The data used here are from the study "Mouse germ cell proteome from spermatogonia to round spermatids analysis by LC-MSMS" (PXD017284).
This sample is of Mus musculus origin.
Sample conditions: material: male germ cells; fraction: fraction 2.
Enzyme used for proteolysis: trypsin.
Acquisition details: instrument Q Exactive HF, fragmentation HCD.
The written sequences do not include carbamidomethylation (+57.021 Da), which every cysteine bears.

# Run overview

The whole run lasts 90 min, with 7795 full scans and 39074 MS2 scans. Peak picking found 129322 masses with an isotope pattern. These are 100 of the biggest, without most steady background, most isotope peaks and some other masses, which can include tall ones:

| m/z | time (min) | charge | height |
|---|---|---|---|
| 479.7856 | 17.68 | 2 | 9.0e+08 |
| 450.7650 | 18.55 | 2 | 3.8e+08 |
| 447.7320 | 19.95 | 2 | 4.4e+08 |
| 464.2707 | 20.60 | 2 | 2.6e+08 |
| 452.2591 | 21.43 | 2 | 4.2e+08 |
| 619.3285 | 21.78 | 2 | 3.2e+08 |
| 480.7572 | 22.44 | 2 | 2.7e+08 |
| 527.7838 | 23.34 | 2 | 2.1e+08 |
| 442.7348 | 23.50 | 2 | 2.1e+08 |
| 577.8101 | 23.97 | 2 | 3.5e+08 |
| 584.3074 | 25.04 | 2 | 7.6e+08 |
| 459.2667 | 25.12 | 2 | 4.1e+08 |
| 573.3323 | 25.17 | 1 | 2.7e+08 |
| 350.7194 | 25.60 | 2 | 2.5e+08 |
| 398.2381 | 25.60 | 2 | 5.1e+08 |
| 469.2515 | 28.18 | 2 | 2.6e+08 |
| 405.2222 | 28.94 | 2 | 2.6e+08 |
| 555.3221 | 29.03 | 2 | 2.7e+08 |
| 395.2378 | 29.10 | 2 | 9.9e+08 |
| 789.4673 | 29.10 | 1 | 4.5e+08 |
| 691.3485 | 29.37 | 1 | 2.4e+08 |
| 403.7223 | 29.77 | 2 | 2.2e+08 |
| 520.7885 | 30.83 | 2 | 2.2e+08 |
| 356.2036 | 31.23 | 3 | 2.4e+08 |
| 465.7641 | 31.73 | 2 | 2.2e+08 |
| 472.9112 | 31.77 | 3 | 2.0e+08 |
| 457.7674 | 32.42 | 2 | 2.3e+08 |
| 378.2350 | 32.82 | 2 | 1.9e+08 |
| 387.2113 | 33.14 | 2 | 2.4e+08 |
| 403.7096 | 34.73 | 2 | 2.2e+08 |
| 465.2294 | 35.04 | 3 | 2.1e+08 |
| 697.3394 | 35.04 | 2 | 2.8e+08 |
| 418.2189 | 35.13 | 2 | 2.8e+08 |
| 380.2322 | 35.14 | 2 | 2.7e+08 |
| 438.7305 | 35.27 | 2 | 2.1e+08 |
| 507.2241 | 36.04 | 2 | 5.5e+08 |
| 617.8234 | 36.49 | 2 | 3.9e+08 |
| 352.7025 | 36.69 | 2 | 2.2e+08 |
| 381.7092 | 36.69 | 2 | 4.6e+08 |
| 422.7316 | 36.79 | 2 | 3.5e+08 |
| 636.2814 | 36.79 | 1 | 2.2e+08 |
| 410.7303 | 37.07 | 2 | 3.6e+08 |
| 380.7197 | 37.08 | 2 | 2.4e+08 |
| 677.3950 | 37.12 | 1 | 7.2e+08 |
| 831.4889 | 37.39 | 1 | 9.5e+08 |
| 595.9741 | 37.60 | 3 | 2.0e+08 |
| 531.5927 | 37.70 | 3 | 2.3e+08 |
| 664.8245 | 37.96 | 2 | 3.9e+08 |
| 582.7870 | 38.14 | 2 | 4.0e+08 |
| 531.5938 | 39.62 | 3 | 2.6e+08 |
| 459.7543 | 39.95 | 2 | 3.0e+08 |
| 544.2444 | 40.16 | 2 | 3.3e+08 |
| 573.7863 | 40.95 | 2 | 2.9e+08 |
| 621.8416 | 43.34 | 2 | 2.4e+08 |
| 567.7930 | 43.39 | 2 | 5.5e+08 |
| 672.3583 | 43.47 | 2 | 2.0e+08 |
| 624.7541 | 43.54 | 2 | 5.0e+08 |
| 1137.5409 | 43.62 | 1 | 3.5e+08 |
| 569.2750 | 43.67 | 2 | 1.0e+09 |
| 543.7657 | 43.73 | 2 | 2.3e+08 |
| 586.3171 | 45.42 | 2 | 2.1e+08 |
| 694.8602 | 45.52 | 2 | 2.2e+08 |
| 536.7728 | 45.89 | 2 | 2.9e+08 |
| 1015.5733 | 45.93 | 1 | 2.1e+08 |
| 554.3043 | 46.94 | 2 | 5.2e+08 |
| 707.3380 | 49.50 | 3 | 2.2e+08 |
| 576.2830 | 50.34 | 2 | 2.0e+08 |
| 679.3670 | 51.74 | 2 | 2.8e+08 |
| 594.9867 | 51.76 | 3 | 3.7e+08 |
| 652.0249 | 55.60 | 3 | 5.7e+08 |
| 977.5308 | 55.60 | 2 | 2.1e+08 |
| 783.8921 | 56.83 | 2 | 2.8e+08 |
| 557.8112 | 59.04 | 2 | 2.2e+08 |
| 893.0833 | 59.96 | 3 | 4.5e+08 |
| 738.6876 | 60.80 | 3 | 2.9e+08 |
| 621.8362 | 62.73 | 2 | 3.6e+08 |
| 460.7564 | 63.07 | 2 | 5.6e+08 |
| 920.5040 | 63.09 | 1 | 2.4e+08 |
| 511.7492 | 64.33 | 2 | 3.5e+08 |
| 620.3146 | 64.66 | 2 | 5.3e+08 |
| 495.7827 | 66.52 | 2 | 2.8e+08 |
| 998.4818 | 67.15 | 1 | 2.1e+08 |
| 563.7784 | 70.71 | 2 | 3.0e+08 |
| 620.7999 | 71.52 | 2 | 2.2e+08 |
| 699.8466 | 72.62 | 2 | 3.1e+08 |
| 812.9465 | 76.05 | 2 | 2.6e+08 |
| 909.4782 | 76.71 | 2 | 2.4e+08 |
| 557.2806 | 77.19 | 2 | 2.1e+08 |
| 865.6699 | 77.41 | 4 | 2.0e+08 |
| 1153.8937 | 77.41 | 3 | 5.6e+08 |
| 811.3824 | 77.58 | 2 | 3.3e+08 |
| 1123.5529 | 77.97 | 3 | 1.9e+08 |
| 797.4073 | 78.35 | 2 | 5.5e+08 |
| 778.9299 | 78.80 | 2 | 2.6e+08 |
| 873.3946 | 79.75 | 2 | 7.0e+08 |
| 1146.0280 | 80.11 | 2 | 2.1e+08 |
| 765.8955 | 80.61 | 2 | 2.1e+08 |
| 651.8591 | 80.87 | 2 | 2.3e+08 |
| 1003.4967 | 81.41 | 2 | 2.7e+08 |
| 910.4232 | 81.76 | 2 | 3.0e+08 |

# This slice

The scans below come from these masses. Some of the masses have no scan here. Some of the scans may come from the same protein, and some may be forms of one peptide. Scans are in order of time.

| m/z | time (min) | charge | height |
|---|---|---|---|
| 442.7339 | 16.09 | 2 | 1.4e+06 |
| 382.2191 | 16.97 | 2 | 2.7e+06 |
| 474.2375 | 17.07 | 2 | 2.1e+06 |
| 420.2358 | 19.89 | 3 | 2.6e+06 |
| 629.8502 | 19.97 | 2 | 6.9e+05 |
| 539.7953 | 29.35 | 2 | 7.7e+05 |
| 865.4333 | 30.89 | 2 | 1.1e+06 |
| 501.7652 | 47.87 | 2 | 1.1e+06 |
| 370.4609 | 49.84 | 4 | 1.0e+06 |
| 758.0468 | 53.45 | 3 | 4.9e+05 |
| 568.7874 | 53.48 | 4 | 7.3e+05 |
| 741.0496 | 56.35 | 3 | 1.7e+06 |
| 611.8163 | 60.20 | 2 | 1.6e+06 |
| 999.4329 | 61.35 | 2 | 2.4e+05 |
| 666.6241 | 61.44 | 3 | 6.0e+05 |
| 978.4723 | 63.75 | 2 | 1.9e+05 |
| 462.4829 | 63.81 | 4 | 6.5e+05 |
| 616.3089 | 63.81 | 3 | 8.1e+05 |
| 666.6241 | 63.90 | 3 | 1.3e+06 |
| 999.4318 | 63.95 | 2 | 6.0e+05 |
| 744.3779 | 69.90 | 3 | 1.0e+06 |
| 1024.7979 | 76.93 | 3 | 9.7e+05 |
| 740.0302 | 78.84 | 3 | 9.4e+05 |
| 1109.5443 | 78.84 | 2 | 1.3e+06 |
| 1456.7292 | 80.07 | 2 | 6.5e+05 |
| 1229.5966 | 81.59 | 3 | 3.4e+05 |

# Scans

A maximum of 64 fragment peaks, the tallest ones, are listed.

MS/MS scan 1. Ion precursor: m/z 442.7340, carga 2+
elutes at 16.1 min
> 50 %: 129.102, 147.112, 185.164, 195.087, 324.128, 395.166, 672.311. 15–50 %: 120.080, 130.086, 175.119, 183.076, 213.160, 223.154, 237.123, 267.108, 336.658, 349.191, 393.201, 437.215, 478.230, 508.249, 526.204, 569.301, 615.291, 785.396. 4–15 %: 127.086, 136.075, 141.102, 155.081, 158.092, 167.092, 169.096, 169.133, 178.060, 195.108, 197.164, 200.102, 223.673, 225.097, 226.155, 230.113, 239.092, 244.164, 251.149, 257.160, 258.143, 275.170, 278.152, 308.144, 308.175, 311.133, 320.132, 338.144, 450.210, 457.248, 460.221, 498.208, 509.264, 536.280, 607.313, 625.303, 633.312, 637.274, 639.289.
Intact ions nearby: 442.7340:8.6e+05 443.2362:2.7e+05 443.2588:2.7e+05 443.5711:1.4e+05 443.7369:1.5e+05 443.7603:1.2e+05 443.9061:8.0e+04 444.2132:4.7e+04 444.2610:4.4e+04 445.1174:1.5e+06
Matched peaks: {"y1-H2O": 129.10, "y1-NH3": 130.09, "y1": 147.11, "internal-GH-CO": 167.09, "a2": 185.16, "internal-GH": 195.09, "b2": 213.16, "internal-HE": 267.11, "y2": 278.15, "y5²⁺": 308.14, "internal-HEA-H2O": 320.13, "internal-GHE": 324.13, "y6²⁺": 336.66, "internal-HEA": 338.14, "y3": 349.19, "y7²⁺": 393.20, "internal-GHEA": 395.17, "internal-LGHE": 437.22, "y4-H2O": 460.22, "y4": 478.23, "b5": 536.28, "b6": 607.31, "y5": 615.29, "y6": 672.31, "y7": 785.40}
Best hit: VLGHEAMK
Assignment confidence: 99%
Source protein: Ubiquitin-like modifier-activating enzyme 1 (Uba1, Q02053) (or a close relative)

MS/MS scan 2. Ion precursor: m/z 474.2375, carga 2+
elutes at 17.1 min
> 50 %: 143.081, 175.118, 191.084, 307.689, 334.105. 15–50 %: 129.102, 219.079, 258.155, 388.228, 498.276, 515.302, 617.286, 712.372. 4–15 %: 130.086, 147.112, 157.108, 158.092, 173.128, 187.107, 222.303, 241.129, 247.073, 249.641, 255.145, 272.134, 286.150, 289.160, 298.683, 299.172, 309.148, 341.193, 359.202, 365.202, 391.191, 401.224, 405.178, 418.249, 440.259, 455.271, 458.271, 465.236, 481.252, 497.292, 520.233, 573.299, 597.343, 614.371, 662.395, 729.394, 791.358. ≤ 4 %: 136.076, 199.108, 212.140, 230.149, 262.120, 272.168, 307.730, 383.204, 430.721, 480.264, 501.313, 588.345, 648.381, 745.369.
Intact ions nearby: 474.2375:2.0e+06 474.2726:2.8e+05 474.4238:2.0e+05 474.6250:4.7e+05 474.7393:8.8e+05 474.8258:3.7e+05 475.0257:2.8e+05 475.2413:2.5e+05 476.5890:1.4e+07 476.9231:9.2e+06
Matched peaks: {"y1-H2O": 157.11, "y1-NH3": 158.09, "y1": 175.12, "a2": 191.08, "b2": 219.08, "internal-MD": 247.07, "y4-NH3²⁺": 249.64, "y4²⁺": 258.16, "y5-H2O²⁺": 298.68, "y5²⁺": 307.69, "b3": 334.11, "internal-PSR": 341.19, "y6²⁺": 365.20, "y3-NH3": 401.22, "y3": 418.25, "y7²⁺": 430.72, "internal-VPSR": 440.26, "precursor-H2O²⁺": 465.24, "y4-H2O": 497.29, "y4-NH3": 498.28, "y4": 515.30, "y5-NH3": 597.34, "y5": 614.37, "y6-NH3": 712.37, "y6": 729.39}
Best hit: SMDVPSRR
Assignment confidence: 99%
Source protein: U2 snRNP-associated SURP motif-containing protein (U2surp, Q6NV83)

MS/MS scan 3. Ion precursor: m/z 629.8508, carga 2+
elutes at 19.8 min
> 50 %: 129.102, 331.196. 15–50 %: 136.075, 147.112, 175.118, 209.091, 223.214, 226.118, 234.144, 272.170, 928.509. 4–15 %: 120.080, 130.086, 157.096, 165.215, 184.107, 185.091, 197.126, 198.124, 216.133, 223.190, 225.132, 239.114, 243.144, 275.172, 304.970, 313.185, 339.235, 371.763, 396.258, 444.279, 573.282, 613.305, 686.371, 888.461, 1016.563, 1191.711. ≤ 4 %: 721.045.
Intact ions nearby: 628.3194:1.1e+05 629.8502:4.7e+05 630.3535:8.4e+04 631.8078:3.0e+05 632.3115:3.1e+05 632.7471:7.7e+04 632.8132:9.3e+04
Matched peaks: {"y1-H2O": 129.10, "y1-NH3": 130.09, "y1": 147.11, "internal-PS-CO": 157.10, "internal-PS": 185.09, "y2-H2O": 216.13, "b2-H2O": 225.13, "b2-NH3": 226.12, "y2": 234.14, "b2": 243.14, "y3-H2O": 313.19, "y3": 331.20, "y4": 444.28, "y8": 888.46, "b8": 928.51, "y9": 1016.56}
Best hit: NKKDESLLPSK
Assignment confidence: 99%
Source protein: Targeting protein for Xklp2 (Tpx2, A2APB8)

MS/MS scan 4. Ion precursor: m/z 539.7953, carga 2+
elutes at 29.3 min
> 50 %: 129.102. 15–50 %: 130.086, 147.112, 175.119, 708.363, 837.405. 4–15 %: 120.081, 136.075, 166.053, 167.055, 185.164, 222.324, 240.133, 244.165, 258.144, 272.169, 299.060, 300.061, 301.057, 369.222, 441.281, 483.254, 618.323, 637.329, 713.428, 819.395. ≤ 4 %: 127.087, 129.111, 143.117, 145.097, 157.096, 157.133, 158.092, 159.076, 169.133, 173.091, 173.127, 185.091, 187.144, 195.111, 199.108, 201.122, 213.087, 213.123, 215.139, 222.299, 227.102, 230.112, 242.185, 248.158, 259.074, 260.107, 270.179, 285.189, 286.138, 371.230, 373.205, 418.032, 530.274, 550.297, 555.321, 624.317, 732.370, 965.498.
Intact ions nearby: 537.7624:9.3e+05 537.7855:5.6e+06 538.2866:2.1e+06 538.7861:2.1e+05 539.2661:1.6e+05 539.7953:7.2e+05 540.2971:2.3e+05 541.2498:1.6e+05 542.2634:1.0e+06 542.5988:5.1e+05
Matched peaks: {"Imm-F": 120.08, "Imm-R": 129.11, "y1-NH3": 158.09, "y1": 175.12, "b4-NH3²⁺": 213.12, "b2": 242.19, "b3": 371.23, "y8²⁺": 483.25, "y4": 550.30, "y5": 637.33, "y6": 708.36, "y7-H2O": 819.40, "y7": 837.41, "y8": 965.50}
Best hit: LKEASEVFR
Assignment confidence: 99%
Source protein: N-alpha-acetyltransferase 16, NatA auxiliary subunit (Naa16, Q9DBB4)

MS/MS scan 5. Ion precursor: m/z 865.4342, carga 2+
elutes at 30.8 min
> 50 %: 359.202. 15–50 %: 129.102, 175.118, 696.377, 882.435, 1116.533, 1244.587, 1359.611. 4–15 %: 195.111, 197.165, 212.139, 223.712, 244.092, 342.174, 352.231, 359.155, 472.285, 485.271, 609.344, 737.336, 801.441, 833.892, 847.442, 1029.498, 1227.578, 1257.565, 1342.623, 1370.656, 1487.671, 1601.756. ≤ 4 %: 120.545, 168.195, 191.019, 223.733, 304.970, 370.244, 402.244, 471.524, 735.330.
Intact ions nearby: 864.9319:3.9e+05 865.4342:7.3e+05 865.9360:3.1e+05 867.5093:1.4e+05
Matched peaks: {"y1": 175.12, "internal-QD": 244.09, "y3-NH3": 342.17, "b3-H2O": 352.23, "y3": 359.20, "b3": 370.24, "y4": 472.29, "b4": 485.27, "y5": 609.34, "y6": 696.38, "y13-H2O²⁺": 735.33, "b7": 847.44, "y8": 882.44, "y9": 1029.50, "y10": 1116.53, "y11-NH3": 1227.58, "y11": 1244.59, "b11": 1257.57, "y12-NH3": 1342.62, "y12": 1359.61, "b12": 1370.66, "y13": 1487.67}
Best hit: KIQDQSFGESHIPSR isolated at M+1
Assignment confidence: 99%
Source protein: Phosphatase and actin regulator 4 (Phactr4, Q501J7)

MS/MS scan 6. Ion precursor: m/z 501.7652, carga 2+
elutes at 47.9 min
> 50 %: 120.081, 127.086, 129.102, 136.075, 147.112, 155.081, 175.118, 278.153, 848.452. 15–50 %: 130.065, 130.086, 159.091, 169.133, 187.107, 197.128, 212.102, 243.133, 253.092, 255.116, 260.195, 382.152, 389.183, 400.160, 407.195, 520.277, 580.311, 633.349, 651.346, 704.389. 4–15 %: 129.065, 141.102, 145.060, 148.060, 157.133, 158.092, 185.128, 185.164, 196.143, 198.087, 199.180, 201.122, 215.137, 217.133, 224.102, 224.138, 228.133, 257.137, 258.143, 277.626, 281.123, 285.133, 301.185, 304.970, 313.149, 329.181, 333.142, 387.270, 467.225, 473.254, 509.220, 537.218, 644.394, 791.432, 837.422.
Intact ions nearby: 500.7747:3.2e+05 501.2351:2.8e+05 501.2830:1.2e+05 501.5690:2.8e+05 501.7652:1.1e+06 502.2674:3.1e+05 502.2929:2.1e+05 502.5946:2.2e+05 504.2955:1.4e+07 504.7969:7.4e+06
Matched peaks: {"a2": 127.09, "y1-H2O": 129.10, "y1-NH3": 130.09, "y1": 147.11, "b2": 155.08, "b3": 212.10, "y2": 278.15, "b4-H2O": 281.12, "internal-PGSA": 313.15, "internal-GSAI": 329.18, "y3-H2O": 389.18, "y3": 407.20, "y9²⁺": 473.25, "y4": 520.28, "y6": 704.39, "y7": 791.43, "y8": 848.45}
Best hit: GPGSAILEMK
Assignment confidence: 99%
Source protein: Vacuolar protein sorting-associated protein 41 homolog (Vps41, Q5KU39)

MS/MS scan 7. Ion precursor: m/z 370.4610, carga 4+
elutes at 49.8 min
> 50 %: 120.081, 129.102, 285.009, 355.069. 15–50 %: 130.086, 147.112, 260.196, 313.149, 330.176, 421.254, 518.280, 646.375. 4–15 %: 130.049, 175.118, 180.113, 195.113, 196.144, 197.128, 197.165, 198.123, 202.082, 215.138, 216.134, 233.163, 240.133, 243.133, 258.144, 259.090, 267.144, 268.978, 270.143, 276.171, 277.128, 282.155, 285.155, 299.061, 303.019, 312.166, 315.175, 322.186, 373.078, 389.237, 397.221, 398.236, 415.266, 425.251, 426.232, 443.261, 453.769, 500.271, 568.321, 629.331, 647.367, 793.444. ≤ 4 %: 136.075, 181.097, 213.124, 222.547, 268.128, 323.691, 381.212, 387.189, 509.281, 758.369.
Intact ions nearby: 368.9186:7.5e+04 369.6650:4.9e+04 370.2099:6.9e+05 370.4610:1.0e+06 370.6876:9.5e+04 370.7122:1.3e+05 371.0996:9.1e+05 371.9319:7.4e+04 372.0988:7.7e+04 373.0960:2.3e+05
Matched peaks: {"Imm-F": 120.08, "y1-H2O": 129.10, "y1-NH3": 130.09, "y1": 147.11, "b2-H2O": 198.12, "internal-SN": 202.08, "internal-LE-CO": 215.14, "b2": 216.13, "internal-KE-H2O": 240.13, "internal-LE": 243.13, "internal-KE": 258.14, "internal-EE": 259.09, "y2": 260.20, "internal-FK": 276.17, "b3-H2O": 312.17, "b3-NH3": 313.15, "y5-NH3²⁺": 315.18, "y5²⁺": 323.69, "b3": 330.18, "internal-KEE": 387.19, "y3": 389.24, "y6²⁺": 397.22, "a4": 415.27, "b4-H2O": 425.25, "b4-NH3": 426.23, "b4": 443.26, "y7²⁺": 453.77, "y4-H2O": 500.27, "y8-H2O²⁺": 509.28, "y4": 518.28, "y5": 646.38, "y6": 793.44}
Best hit: KSNLELFKEELK isolated at M+1
Assignment confidence: 99%
Source protein: U2 snRNP-associated SURP motif-containing protein (U2surp, Q6NV83)

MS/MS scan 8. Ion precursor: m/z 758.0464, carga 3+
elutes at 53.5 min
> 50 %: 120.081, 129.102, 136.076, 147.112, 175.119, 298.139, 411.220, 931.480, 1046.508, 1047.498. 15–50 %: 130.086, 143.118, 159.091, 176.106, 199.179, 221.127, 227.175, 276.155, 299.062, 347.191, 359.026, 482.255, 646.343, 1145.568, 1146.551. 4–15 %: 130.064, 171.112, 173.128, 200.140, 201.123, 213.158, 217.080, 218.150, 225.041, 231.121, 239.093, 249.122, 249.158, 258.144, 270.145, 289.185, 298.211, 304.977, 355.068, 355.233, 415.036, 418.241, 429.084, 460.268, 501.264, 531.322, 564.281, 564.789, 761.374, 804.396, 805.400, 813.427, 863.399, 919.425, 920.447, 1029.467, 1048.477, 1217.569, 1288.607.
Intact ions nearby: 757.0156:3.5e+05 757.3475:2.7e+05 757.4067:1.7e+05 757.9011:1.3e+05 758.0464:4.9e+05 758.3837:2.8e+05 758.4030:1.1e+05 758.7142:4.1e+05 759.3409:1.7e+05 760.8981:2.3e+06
Matched peaks: {"Imm-F": 120.08, "Imm-W": 159.09, "y1": 175.12, "a2": 221.13, "b2": 249.12, "y3": 418.24, "y4": 531.32, "b9²⁺": 564.28, "y10-NH3²⁺": 564.79, "y5": 646.34, "y6": 761.37, "b14-NH3²⁺": 805.40, "b7": 813.43, "y14²⁺": 863.40, "b16-NH3²⁺": 919.43, "y8": 931.48, "y9-NH3": 1029.47, "y9": 1046.51, "y10": 1145.57}
Best hit: FTGIKHEWQVN[Deamidated]GLDDIKDR
Assignment confidence: 99%
Source protein: Cofilin-2 (Cfl2, P45591)

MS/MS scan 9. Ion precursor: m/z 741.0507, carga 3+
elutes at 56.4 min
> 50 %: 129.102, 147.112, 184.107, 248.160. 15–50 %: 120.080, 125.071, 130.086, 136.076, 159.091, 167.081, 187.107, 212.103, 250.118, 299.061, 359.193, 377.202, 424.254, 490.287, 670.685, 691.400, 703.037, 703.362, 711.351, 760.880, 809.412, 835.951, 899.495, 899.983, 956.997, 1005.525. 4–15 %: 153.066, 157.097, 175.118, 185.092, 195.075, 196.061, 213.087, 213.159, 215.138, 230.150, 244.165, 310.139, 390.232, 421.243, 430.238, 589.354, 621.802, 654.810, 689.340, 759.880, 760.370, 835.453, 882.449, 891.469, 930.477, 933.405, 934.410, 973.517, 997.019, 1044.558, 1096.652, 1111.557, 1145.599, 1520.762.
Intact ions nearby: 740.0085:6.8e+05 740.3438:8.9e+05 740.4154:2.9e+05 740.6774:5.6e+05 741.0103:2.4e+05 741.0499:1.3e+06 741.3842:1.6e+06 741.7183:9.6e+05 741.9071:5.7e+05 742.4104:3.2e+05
Matched peaks: {"y1-H2O": 129.10, "y1-NH3": 130.09, "y1": 147.11, "internal-PS-CO": 157.10, "internal-PS-H2O": 167.08, "a2": 184.11, "internal-PS": 185.09, "b2-NH3": 195.08, "b2": 212.10, "internal-LV": 213.16, "y2-H2O": 230.15, "y2": 248.16, "y3-H2O": 359.19, "y3": 377.20, "y4": 490.29, "y5": 589.35, "y18³⁺": 670.69, "y12²⁺": 691.40, "y19³⁺": 703.04, "b14²⁺": 760.37, "y15²⁺": 835.95, "y16-NH3²⁺": 891.47, "y16²⁺": 899.98, "y17²⁺": 957.00, "y18-NH3²⁺": 997.02, "y18²⁺": 1005.53, "y10": 1096.65}
Best hit: NPPNQSSN[Deamidated]ERPPSLLVIETK
Assignment confidence: 75%
Other candidates: NPPN[Deamidated]QSSNERPPSLLVIETK (prob. 20%)
Localization is not certain.
Source protein: U2 snRNP-associated SURP motif-containing protein (U2surp, Q6NV83)

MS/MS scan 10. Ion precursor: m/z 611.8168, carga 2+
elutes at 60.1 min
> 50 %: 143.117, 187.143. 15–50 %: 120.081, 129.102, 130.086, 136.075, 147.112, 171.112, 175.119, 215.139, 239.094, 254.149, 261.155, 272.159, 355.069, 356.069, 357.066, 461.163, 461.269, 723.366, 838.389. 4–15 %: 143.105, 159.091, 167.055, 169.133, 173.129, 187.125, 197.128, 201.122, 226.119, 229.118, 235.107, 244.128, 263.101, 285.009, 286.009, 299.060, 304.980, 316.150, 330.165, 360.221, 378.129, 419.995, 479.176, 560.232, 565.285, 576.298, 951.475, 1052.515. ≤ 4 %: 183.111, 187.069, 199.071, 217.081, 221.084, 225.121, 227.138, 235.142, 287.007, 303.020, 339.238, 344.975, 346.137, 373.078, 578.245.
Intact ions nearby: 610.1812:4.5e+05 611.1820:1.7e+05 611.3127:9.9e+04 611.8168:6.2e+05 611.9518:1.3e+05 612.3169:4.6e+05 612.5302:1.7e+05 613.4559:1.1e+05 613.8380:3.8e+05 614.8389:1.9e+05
Matched peaks: {"Imm-F": 120.08, "y1-H2O": 129.10, "y1-NH3": 130.09, "a2": 143.12, "y1": 147.11, "b2": 171.11, "internal-TV-CO": 173.13, "internal-TV-H2O": 183.11, "internal-IT-CO": 187.14, "internal-IT-H2O": 197.13, "internal-DT-H2O": 199.07, "internal-TV": 201.12, "internal-IT": 215.14, "internal-DT": 217.08, "internal-ID": 229.12, "internal-DF-CO": 235.11, "y2-NH3": 244.13, "b3-H2O": 254.15, "y2": 261.16, "internal-DF": 263.10, "b3": 272.16, "internal-DTV": 316.15, "internal-TID": 330.17, "y3": 360.22, "internal-DFD": 378.13, "y4": 461.27, "internal-DFDT": 479.18, "y5": 576.30, "y6": 723.37, "y7": 838.39, "y8": 951.48, "y9": 1052.52}
Best hit: GITIDFDTVNK
Assignment confidence: 99%
Source protein: Glycine--tRNA ligase (Gars1, Q9CZD3)

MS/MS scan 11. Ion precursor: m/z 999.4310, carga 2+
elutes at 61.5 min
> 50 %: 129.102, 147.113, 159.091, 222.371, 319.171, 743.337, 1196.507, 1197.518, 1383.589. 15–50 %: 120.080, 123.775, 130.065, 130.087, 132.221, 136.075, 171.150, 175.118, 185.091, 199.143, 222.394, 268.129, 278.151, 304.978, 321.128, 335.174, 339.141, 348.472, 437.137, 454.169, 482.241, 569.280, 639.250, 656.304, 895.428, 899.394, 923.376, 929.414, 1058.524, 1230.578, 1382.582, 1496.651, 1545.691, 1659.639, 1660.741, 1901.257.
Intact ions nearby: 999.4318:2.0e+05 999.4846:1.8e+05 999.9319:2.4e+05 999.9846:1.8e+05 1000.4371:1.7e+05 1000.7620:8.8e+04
Matched peaks: {"Imm-F": 120.08, "y1-H2O": 129.10, "y1-NH3": 130.09, "y1": 147.11, "Imm-W": 159.09, "y2": 278.15, "b3-H2O": 321.13, "y3": 335.17, "b3": 339.14, "b4-NH3": 437.14, "b4": 454.17, "y4": 482.24, "y5": 569.28, "b6": 639.25, "y6": 656.30, "y7": 743.34, "y8": 929.41, "y11": 1230.58}
Best hit: SNHN[Deamidated]GQETSLWSSSFGMK
Assignment confidence: 90%
Source protein: Glycerol-3-phosphate acyltransferase 2, mitochondrial (Gpat2, Q14DK4)

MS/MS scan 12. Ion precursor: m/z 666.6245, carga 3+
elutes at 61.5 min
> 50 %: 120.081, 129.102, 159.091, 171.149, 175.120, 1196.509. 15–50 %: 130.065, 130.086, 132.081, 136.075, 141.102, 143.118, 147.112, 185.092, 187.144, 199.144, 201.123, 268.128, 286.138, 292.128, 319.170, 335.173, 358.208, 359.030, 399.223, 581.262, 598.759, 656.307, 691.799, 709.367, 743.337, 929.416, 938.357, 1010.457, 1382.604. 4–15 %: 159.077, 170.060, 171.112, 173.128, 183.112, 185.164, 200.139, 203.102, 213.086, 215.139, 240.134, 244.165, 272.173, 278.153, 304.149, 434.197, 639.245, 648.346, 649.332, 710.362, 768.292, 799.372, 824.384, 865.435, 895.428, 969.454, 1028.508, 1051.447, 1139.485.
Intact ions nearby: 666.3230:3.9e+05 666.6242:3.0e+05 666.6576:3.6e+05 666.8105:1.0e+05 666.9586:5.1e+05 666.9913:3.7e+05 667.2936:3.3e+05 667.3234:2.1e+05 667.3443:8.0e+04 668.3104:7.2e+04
Same neutral mass as scan 11, in a different charge state and at about the same time. The peaks in common include scan 11's b6, y1, y2, y3, y6, y7 and y8.
Matched peaks: {"Imm-F": 120.08, "y1-H2O": 129.10, "y1-NH3": 130.09, "y1": 147.11, "Imm-W": 159.09, "y2": 278.15, "internal-SFG": 292.13, "y3": 335.17, "b6": 639.25, "y6": 656.31, "y7": 743.34, "b7": 768.29, "y8": 929.42, "b9-H2O": 938.36, "b10-H2O": 1051.45}
Best hit: SNHN[Deamidated]GQETSLWSSSFGMK
Assignment confidence: 70%
Other candidates: SN[Deamidated]HNGQETSLWSSSFGMK (prob. 15%)
Localization is not certain.
Source protein: Glycerol-3-phosphate acyltransferase 2, mitochondrial (Gpat2, Q14DK4)

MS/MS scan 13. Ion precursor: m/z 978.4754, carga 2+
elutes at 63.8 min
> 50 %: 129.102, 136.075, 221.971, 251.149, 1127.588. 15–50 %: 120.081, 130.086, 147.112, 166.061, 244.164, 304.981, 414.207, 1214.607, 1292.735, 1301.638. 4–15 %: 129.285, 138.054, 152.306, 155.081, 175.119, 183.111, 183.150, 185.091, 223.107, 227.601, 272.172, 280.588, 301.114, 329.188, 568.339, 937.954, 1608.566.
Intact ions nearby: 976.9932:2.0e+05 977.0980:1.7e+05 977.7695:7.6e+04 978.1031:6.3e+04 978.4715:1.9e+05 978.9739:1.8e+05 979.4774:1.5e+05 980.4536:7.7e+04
Matched peaks: {"Imm-F": 120.08, "y1": 175.12, "y2": 272.17, "b3": 301.11, "y3": 329.19, "y11": 1127.59, "y12": 1214.61, "y13": 1301.64}
Best hit: GQDSGPLSSPGPFLASEGPR
Assignment confidence: 85%
Source protein: Phosphatidylinositol N-acetylglucosaminyltransferase subunit P (Pigp, B8JK66)

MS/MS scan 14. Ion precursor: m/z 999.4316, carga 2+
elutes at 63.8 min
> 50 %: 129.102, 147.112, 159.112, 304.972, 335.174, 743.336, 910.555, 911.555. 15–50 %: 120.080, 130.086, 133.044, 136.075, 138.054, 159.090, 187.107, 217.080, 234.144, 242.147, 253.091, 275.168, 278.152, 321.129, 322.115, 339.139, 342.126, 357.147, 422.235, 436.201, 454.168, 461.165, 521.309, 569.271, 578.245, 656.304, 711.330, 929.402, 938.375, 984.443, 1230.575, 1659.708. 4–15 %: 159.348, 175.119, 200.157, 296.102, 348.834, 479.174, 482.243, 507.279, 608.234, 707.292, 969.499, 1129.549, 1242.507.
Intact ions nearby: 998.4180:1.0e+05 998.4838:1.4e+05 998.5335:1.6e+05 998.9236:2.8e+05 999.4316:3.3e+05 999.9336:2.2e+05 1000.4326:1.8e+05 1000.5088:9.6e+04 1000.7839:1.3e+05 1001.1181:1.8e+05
The same precursor as scan 11, but 2 min later. Recurring here: scan 11's y1, y2, y3, y4, y5, y6, y7 and y11.
Matched peaks: {"Imm-F": 120.08, "y1-H2O": 129.10, "y1-NH3": 130.09, "y1": 147.11, "Imm-W": 159.09, "internal-HN[Deamidated]": 253.09, "y2": 278.15, "b3-H2O": 321.13, "b3-NH3": 322.12, "y3": 335.17, "b3": 339.14, "b4": 454.17, "y4": 482.24, "y5": 569.27, "y6": 656.30, "y7": 743.34, "y11": 1230.58, "y15": 1659.71}
Best hit: SNHN[Deamidated]GQETSLWSSSFGMK
Assignment confidence: 90%
Source protein: Glycerol-3-phosphate acyltransferase 2, mitochondrial (Gpat2, Q14DK4)

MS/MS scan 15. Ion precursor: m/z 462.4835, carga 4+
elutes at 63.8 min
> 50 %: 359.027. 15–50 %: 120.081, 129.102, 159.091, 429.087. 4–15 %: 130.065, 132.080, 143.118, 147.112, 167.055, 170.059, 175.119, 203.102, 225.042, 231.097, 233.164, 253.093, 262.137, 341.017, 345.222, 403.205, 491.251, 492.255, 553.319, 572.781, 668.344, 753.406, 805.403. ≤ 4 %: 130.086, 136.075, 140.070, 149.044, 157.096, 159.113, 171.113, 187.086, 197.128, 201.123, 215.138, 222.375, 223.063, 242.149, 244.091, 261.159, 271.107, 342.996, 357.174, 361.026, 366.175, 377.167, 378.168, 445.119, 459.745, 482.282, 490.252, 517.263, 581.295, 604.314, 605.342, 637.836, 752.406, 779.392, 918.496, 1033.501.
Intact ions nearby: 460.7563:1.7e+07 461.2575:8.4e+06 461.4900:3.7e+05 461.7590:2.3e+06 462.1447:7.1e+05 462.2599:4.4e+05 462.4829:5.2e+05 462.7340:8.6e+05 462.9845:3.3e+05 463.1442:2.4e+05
Matched peaks: {"a2": 129.10, "b2": 157.10, "Imm-W": 159.09, "y1": 175.12, "y3": 345.22, "internal-LQD": 357.17, "internal-DIH": 366.18, "y7²⁺": 403.21, "y8²⁺": 459.75, "y4": 482.28, "y9²⁺": 517.26, "y5": 553.32, "y10-NH3²⁺": 572.78, "y10²⁺": 581.30, "y11²⁺": 637.84, "y6": 668.34, "y7": 805.40, "y8": 918.50, "y9": 1033.50}
Best hit: GVWTELQDIHDAHGLR
Assignment confidence: 99%
Source protein: Aftiphilin (Aftph, Q80WT5)

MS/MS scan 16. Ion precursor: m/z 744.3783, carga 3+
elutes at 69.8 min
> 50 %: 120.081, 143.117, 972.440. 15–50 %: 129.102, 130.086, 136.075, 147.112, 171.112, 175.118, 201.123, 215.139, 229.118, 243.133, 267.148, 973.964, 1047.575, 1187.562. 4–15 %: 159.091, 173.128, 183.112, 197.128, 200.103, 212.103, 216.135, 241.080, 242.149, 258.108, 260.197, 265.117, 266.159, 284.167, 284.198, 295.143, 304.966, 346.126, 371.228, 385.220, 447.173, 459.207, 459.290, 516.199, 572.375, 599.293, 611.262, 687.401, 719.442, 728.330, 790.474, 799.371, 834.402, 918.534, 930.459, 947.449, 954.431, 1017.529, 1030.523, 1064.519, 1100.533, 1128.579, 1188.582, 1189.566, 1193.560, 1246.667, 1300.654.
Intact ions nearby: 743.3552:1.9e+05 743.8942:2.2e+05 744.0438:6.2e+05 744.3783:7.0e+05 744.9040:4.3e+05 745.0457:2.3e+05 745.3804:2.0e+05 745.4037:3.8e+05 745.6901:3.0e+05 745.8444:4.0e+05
Matched peaks: {"y1-H2O": 129.10, "y1-NH3": 130.09, "a2": 143.12, "y1": 147.11, "b2": 171.11, "internal-LS-CO": 173.13, "internal-LS-H2O": 183.11, "internal-LS": 201.12, "internal-EL-CO": 215.14, "internal-SK": 216.14, "internal-EL": 243.13, "y2-H2O": 266.16, "y2-NH3": 267.15, "y2": 284.17, "b3": 284.20, "internal-SEE": 346.13, "b4": 371.23, "y3": 385.22, "internal-TSEE": 447.17, "internal-SEEL": 459.21, "y5-H2O": 599.29, "y6-H2O": 728.33, "b8-H2O": 799.37, "y16²⁺": 930.46, "y8-H2O": 954.43, "y8": 972.44, "y17²⁺": 973.96, "y18²⁺": 1030.52, "y9": 1100.53, "y10": 1187.56, "y11": 1300.65}
Best hit: GILSTSEELLSKPEEMTTHK isolated at M+1
Assignment confidence: 99%
Source protein: RecQ-like DNA helicase BLM (Blm, O88700)

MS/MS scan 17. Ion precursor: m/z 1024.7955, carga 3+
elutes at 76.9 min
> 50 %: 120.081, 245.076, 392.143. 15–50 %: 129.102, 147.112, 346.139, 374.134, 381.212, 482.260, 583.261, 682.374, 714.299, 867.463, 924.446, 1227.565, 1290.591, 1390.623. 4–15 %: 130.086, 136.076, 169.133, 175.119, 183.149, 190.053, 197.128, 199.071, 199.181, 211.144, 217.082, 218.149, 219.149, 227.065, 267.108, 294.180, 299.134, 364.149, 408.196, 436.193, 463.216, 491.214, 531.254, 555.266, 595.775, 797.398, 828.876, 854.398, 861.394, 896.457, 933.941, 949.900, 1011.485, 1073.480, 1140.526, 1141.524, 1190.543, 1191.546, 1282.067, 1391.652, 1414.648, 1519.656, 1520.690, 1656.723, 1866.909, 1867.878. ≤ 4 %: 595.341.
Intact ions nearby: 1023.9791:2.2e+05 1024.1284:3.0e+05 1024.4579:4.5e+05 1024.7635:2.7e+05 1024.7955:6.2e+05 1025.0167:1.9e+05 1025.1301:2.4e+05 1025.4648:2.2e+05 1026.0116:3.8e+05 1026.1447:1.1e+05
Matched peaks: {"Imm-F": 120.08, "y1-H2O": 129.10, "y1-NH3": 130.09, "Imm-Y": 136.08, "y1": 147.11, "internal-VP-CO": 169.13, "internal-PI-CO": 183.15, "internal-VP": 197.13, "internal-PI": 211.14, "a2": 217.08, "b2-H2O": 227.07, "b2": 245.08, "internal-HE": 267.11, "y2": 294.18, "internal-PSN": 299.13, "a3": 364.15, "b3-H2O": 374.13, "y3": 381.21, "b3": 392.14, "internal-PSNH": 436.19, "a4": 463.22, "y4": 482.26, "b4": 491.21, "internal-PSNHF": 583.26, "y5": 595.34, "y6": 682.37, "internal-PSNHFM": 714.30, "y7": 797.40, "y14²⁺": 828.88, "y8": 896.46, "y16²⁺": 933.94, "y9": 1011.49, "b9": 1073.48, "y10": 1140.53, "y19²⁺": 1141.52, "y11": 1227.57, "y22-NH3²⁺": 1282.07, "y22²⁺": 1290.59, "y12": 1390.62, "b12": 1414.65, "y13": 1519.66, "y14": 1656.72, "y16": 1866.91}
Best hit: EDFVPSNHFMPIHEYSEDVDSLTSFK isolated at M+2
Assignment confidence: 99%
Source protein: Aftiphilin (Aftph, Q80WT5)

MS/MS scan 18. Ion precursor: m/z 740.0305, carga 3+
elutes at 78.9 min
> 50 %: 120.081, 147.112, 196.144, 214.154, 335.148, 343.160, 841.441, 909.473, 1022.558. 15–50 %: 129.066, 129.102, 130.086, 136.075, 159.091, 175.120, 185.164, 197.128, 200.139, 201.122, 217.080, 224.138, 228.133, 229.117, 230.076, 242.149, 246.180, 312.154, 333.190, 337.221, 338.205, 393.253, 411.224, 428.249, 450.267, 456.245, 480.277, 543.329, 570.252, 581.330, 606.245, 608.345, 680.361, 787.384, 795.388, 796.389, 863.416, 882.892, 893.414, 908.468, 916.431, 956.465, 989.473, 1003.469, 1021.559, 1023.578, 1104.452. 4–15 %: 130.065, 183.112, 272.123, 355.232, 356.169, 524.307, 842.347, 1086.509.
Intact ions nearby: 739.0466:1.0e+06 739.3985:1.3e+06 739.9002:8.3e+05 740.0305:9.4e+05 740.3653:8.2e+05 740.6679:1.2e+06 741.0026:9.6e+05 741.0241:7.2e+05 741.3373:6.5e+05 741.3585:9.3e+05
Matched peaks: {"Imm-F": 120.08, "y1-H2O": 129.10, "y1-NH3": 130.09, "Imm-Y": 136.08, "y1": 147.11, "y3²⁺": 197.13, "a2": 214.15, "b2-H2O": 224.14, "b2": 242.15, "y2": 246.18, "internal-VGD": 272.12, "b3-H2O": 337.22, "b3-NH3": 338.21, "internal-GDIG": 343.16, "b3": 355.23, "y3": 393.25, "y4": 480.28, "y5": 581.33, "b6-H2O": 608.35, "y7": 841.44, "y16²⁺": 882.89, "y8": 956.47}
Best hit: QILVGDIGDTVEDPYTSFVK plus a sodium ion in place of a proton (+21.982 Da), site not determined
Assignment confidence: 90%
Source protein: Cofilin-2 (Cfl2, P45591)

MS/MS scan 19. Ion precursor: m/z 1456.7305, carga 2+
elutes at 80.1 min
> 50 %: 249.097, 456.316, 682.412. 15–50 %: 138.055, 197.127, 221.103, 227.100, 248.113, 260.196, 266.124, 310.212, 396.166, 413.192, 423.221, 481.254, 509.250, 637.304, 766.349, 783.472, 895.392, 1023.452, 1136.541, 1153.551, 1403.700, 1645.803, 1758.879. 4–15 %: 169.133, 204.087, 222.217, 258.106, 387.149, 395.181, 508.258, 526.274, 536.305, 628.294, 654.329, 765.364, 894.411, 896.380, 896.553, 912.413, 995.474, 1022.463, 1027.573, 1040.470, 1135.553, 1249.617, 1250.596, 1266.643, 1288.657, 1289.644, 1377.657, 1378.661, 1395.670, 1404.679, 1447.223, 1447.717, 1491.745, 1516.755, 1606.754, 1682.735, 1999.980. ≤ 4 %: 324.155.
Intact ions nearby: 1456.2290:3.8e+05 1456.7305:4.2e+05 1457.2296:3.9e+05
Matched peaks: {"internal-PV-CO": 169.13, "internal-PV": 197.13, "internal-PE": 227.10, "b2-H2O": 248.11, "b2-NH3": 249.10, "internal-QE": 258.11, "y2": 260.20, "b2": 266.12, "internal-PVL": 310.21, "internal-PEP": 324.16, "internal-QEE": 387.15, "b3-H2O": 395.18, "b3-NH3": 396.17, "b3": 413.19, "internal-PEPV": 423.22, "y4": 456.32, "b4-H2O": 508.26, "b4-NH3": 509.25, "b4": 526.27, "internal-PEPVL": 536.31, "b5-NH3": 637.30, "b5": 654.33, "y6": 682.41, "b6-H2O": 765.36, "b6-NH3": 766.35, "y7": 783.47, "b7-H2O": 894.41, "b7-NH3": 895.39, "y8": 896.55, "b7": 912.41, "b8-H2O": 1022.46, "b8-NH3": 1023.45, "y9": 1027.57, "b8": 1040.47, "b9-H2O": 1135.55, "b9-NH3": 1136.54, "b9": 1153.55, "b10-NH3": 1249.62, "b10": 1266.64, "y11": 1288.66, "b11-H2O": 1377.66, "b11-NH3": 1378.66, "b11": 1395.67, "y12": 1403.70, "precursor-H2O²⁺": 1447.22, "precursor-NH3²⁺": 1447.72, "b12-NH3": 1491.75, "y13": 1516.76, "b13-NH3": 1606.75, "y14": 1645.80, "y15": 1758.88}
Best hit: QHFIQEEQILEIDCTMLTPEPVLK isolated at M+1
Assignment confidence: 99%
Source protein: Glycine--tRNA ligase (Gars1, Q9CZD3)

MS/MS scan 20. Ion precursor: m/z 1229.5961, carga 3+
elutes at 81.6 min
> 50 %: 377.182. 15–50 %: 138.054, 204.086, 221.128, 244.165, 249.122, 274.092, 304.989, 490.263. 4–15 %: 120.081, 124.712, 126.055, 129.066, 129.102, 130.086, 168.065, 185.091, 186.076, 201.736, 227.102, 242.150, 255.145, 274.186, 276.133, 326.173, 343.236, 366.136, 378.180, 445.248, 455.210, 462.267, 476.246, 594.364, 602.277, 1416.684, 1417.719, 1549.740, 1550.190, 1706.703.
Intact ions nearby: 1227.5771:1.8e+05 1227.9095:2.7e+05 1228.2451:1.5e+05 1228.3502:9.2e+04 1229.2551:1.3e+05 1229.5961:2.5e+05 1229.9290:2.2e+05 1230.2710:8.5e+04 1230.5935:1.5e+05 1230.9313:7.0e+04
Matched peaks: {"Imm-F": 120.08, "y1-H2O": 129.10, "y1-NH3": 130.09, "a2": 221.13, "internal-PE": 227.10, "internal-QI": 242.15, "y2": 244.17, "b2": 249.12, "internal-FQ": 276.13, "internal-VPE": 326.17, "y3": 343.24, "b3": 377.18, "internal-PEVE": 455.21, "a4": 462.27, "b4": 490.26, "internal-PEVEF": 602.28, "y12": 1416.68}
Best hit: TFQIVPEVEFSSSSDLFQDISQQEDQKTEVPK isolated at M+1
Assignment confidence: 55%
Source protein: Phosphatase and actin regulator 4 (Phactr4, Q501J7), if the peptide is right

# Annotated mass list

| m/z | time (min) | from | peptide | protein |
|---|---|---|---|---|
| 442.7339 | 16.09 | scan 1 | VLGHEAMK | Uba1 (or a close relative) |
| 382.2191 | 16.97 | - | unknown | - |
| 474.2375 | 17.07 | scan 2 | SMDVPSRR | U2surp |
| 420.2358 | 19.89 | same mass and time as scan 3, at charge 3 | NKKDESLLPSK | Tpx2 |
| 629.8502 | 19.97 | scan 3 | NKKDESLLPSK | Tpx2 |
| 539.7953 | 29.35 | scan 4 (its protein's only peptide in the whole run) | LKEASEVFR | Naa16 (rests on one peptide) |
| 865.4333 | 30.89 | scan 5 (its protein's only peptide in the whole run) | KIQDQSFGESHIPSR isolated at M+1 | Phactr4 (rests on one peptide) |
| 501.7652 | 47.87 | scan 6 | GPGSAILEMK | Vps41 |
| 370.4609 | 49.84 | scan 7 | KSNLELFKEELK isolated at M+1 | U2surp |
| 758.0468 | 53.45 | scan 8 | FTGIKHEWQVN[Deamidated]GLDDIKDR | Cfl2 |
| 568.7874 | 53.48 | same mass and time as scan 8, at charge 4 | FTGIKHEWQVN[Deamidated]GLDDIKDR | Cfl2 |
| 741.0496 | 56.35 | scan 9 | NPPNQSSN[Deamidated]ERPPSLLVIETK (site uncertain) | U2surp |
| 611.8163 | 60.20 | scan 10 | GITIDFDTVNK | Gars1 |
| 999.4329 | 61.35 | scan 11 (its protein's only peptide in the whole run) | SNHN[Deamidated]GQETSLWSSSFGMK | Gpat2 (rests on one peptide) |
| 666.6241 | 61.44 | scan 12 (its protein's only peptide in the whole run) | SNHN[Deamidated]GQETSLWSSSFGMK (site uncertain) | Gpat2 (rests on one peptide) |
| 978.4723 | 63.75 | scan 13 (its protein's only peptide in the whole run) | GQDSGPLSSPGPFLASEGPR | Pigp (rests on one peptide) |
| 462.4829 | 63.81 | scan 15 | GVWTELQDIHDAHGLR | Aftph |
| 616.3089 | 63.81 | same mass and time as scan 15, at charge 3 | GVWTELQDIHDAHGLR | Aftph |
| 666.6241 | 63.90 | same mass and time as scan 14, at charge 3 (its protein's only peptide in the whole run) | SNHN[Deamidated]GQETSLWSSSFGMK | Gpat2 (rests on one peptide) |
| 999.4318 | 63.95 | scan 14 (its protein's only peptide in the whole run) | SNHN[Deamidated]GQETSLWSSSFGMK | Gpat2 (rests on one peptide) |
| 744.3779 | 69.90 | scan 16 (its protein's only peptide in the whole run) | GILSTSEELLSKPEEMTTHK isolated at M+1 | Blm (rests on one peptide) |
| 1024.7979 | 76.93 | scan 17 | EDFVPSNHFMPIHEYSEDVDSLTSFK isolated at M+2 | Aftph |
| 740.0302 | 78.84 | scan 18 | QILVGDIGDTVEDPYTSFVK and a sodium ion in place of a proton (+21.982 Da), position not fixed by the fragments | Cfl2 |
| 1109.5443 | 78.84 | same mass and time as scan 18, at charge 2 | QILVGDIGDTVEDPYTSFVK with a sodium ion in place of a proton (+21.982 Da); the site is not settled | Cfl2 |
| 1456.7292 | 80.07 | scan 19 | QHFIQEEQILEIDCTMLTPEPVLK isolated at M+1 | Gars1 |
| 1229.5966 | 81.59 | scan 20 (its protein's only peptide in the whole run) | TFQIVPEVEFSSSSDLFQDISQQEDQKTEVPK isolated at M+1 (uncertain) | Phactr4, if the peptide is right (rests on one peptide) |

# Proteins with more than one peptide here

- Scans 2, 7 and 9: 3 peptides of U2 snRNP-associated SURP motif-containing protein (U2surp, Q6NV83). These scans cover residues 169-188, 201-212 and 244-251 of its 1029 residues.
- Scans 8 and 18: 2 peptides of Cofilin-2 (Cfl2, P45591). These scans cover residues 54-73 and 128-146 of its 166 residues.
- Scans 10 and 19: 2 peptides of Glycine--tRNA ligase (Gars1, Q9CZD3). These scans cover residues 157-180 and 659-669 of its 729 residues.
- Scans 15 and 17: 2 peptides of Aftiphilin (Aftph, Q80WT5). These scans cover residues 57-82 and 696-711 of its 931 residues.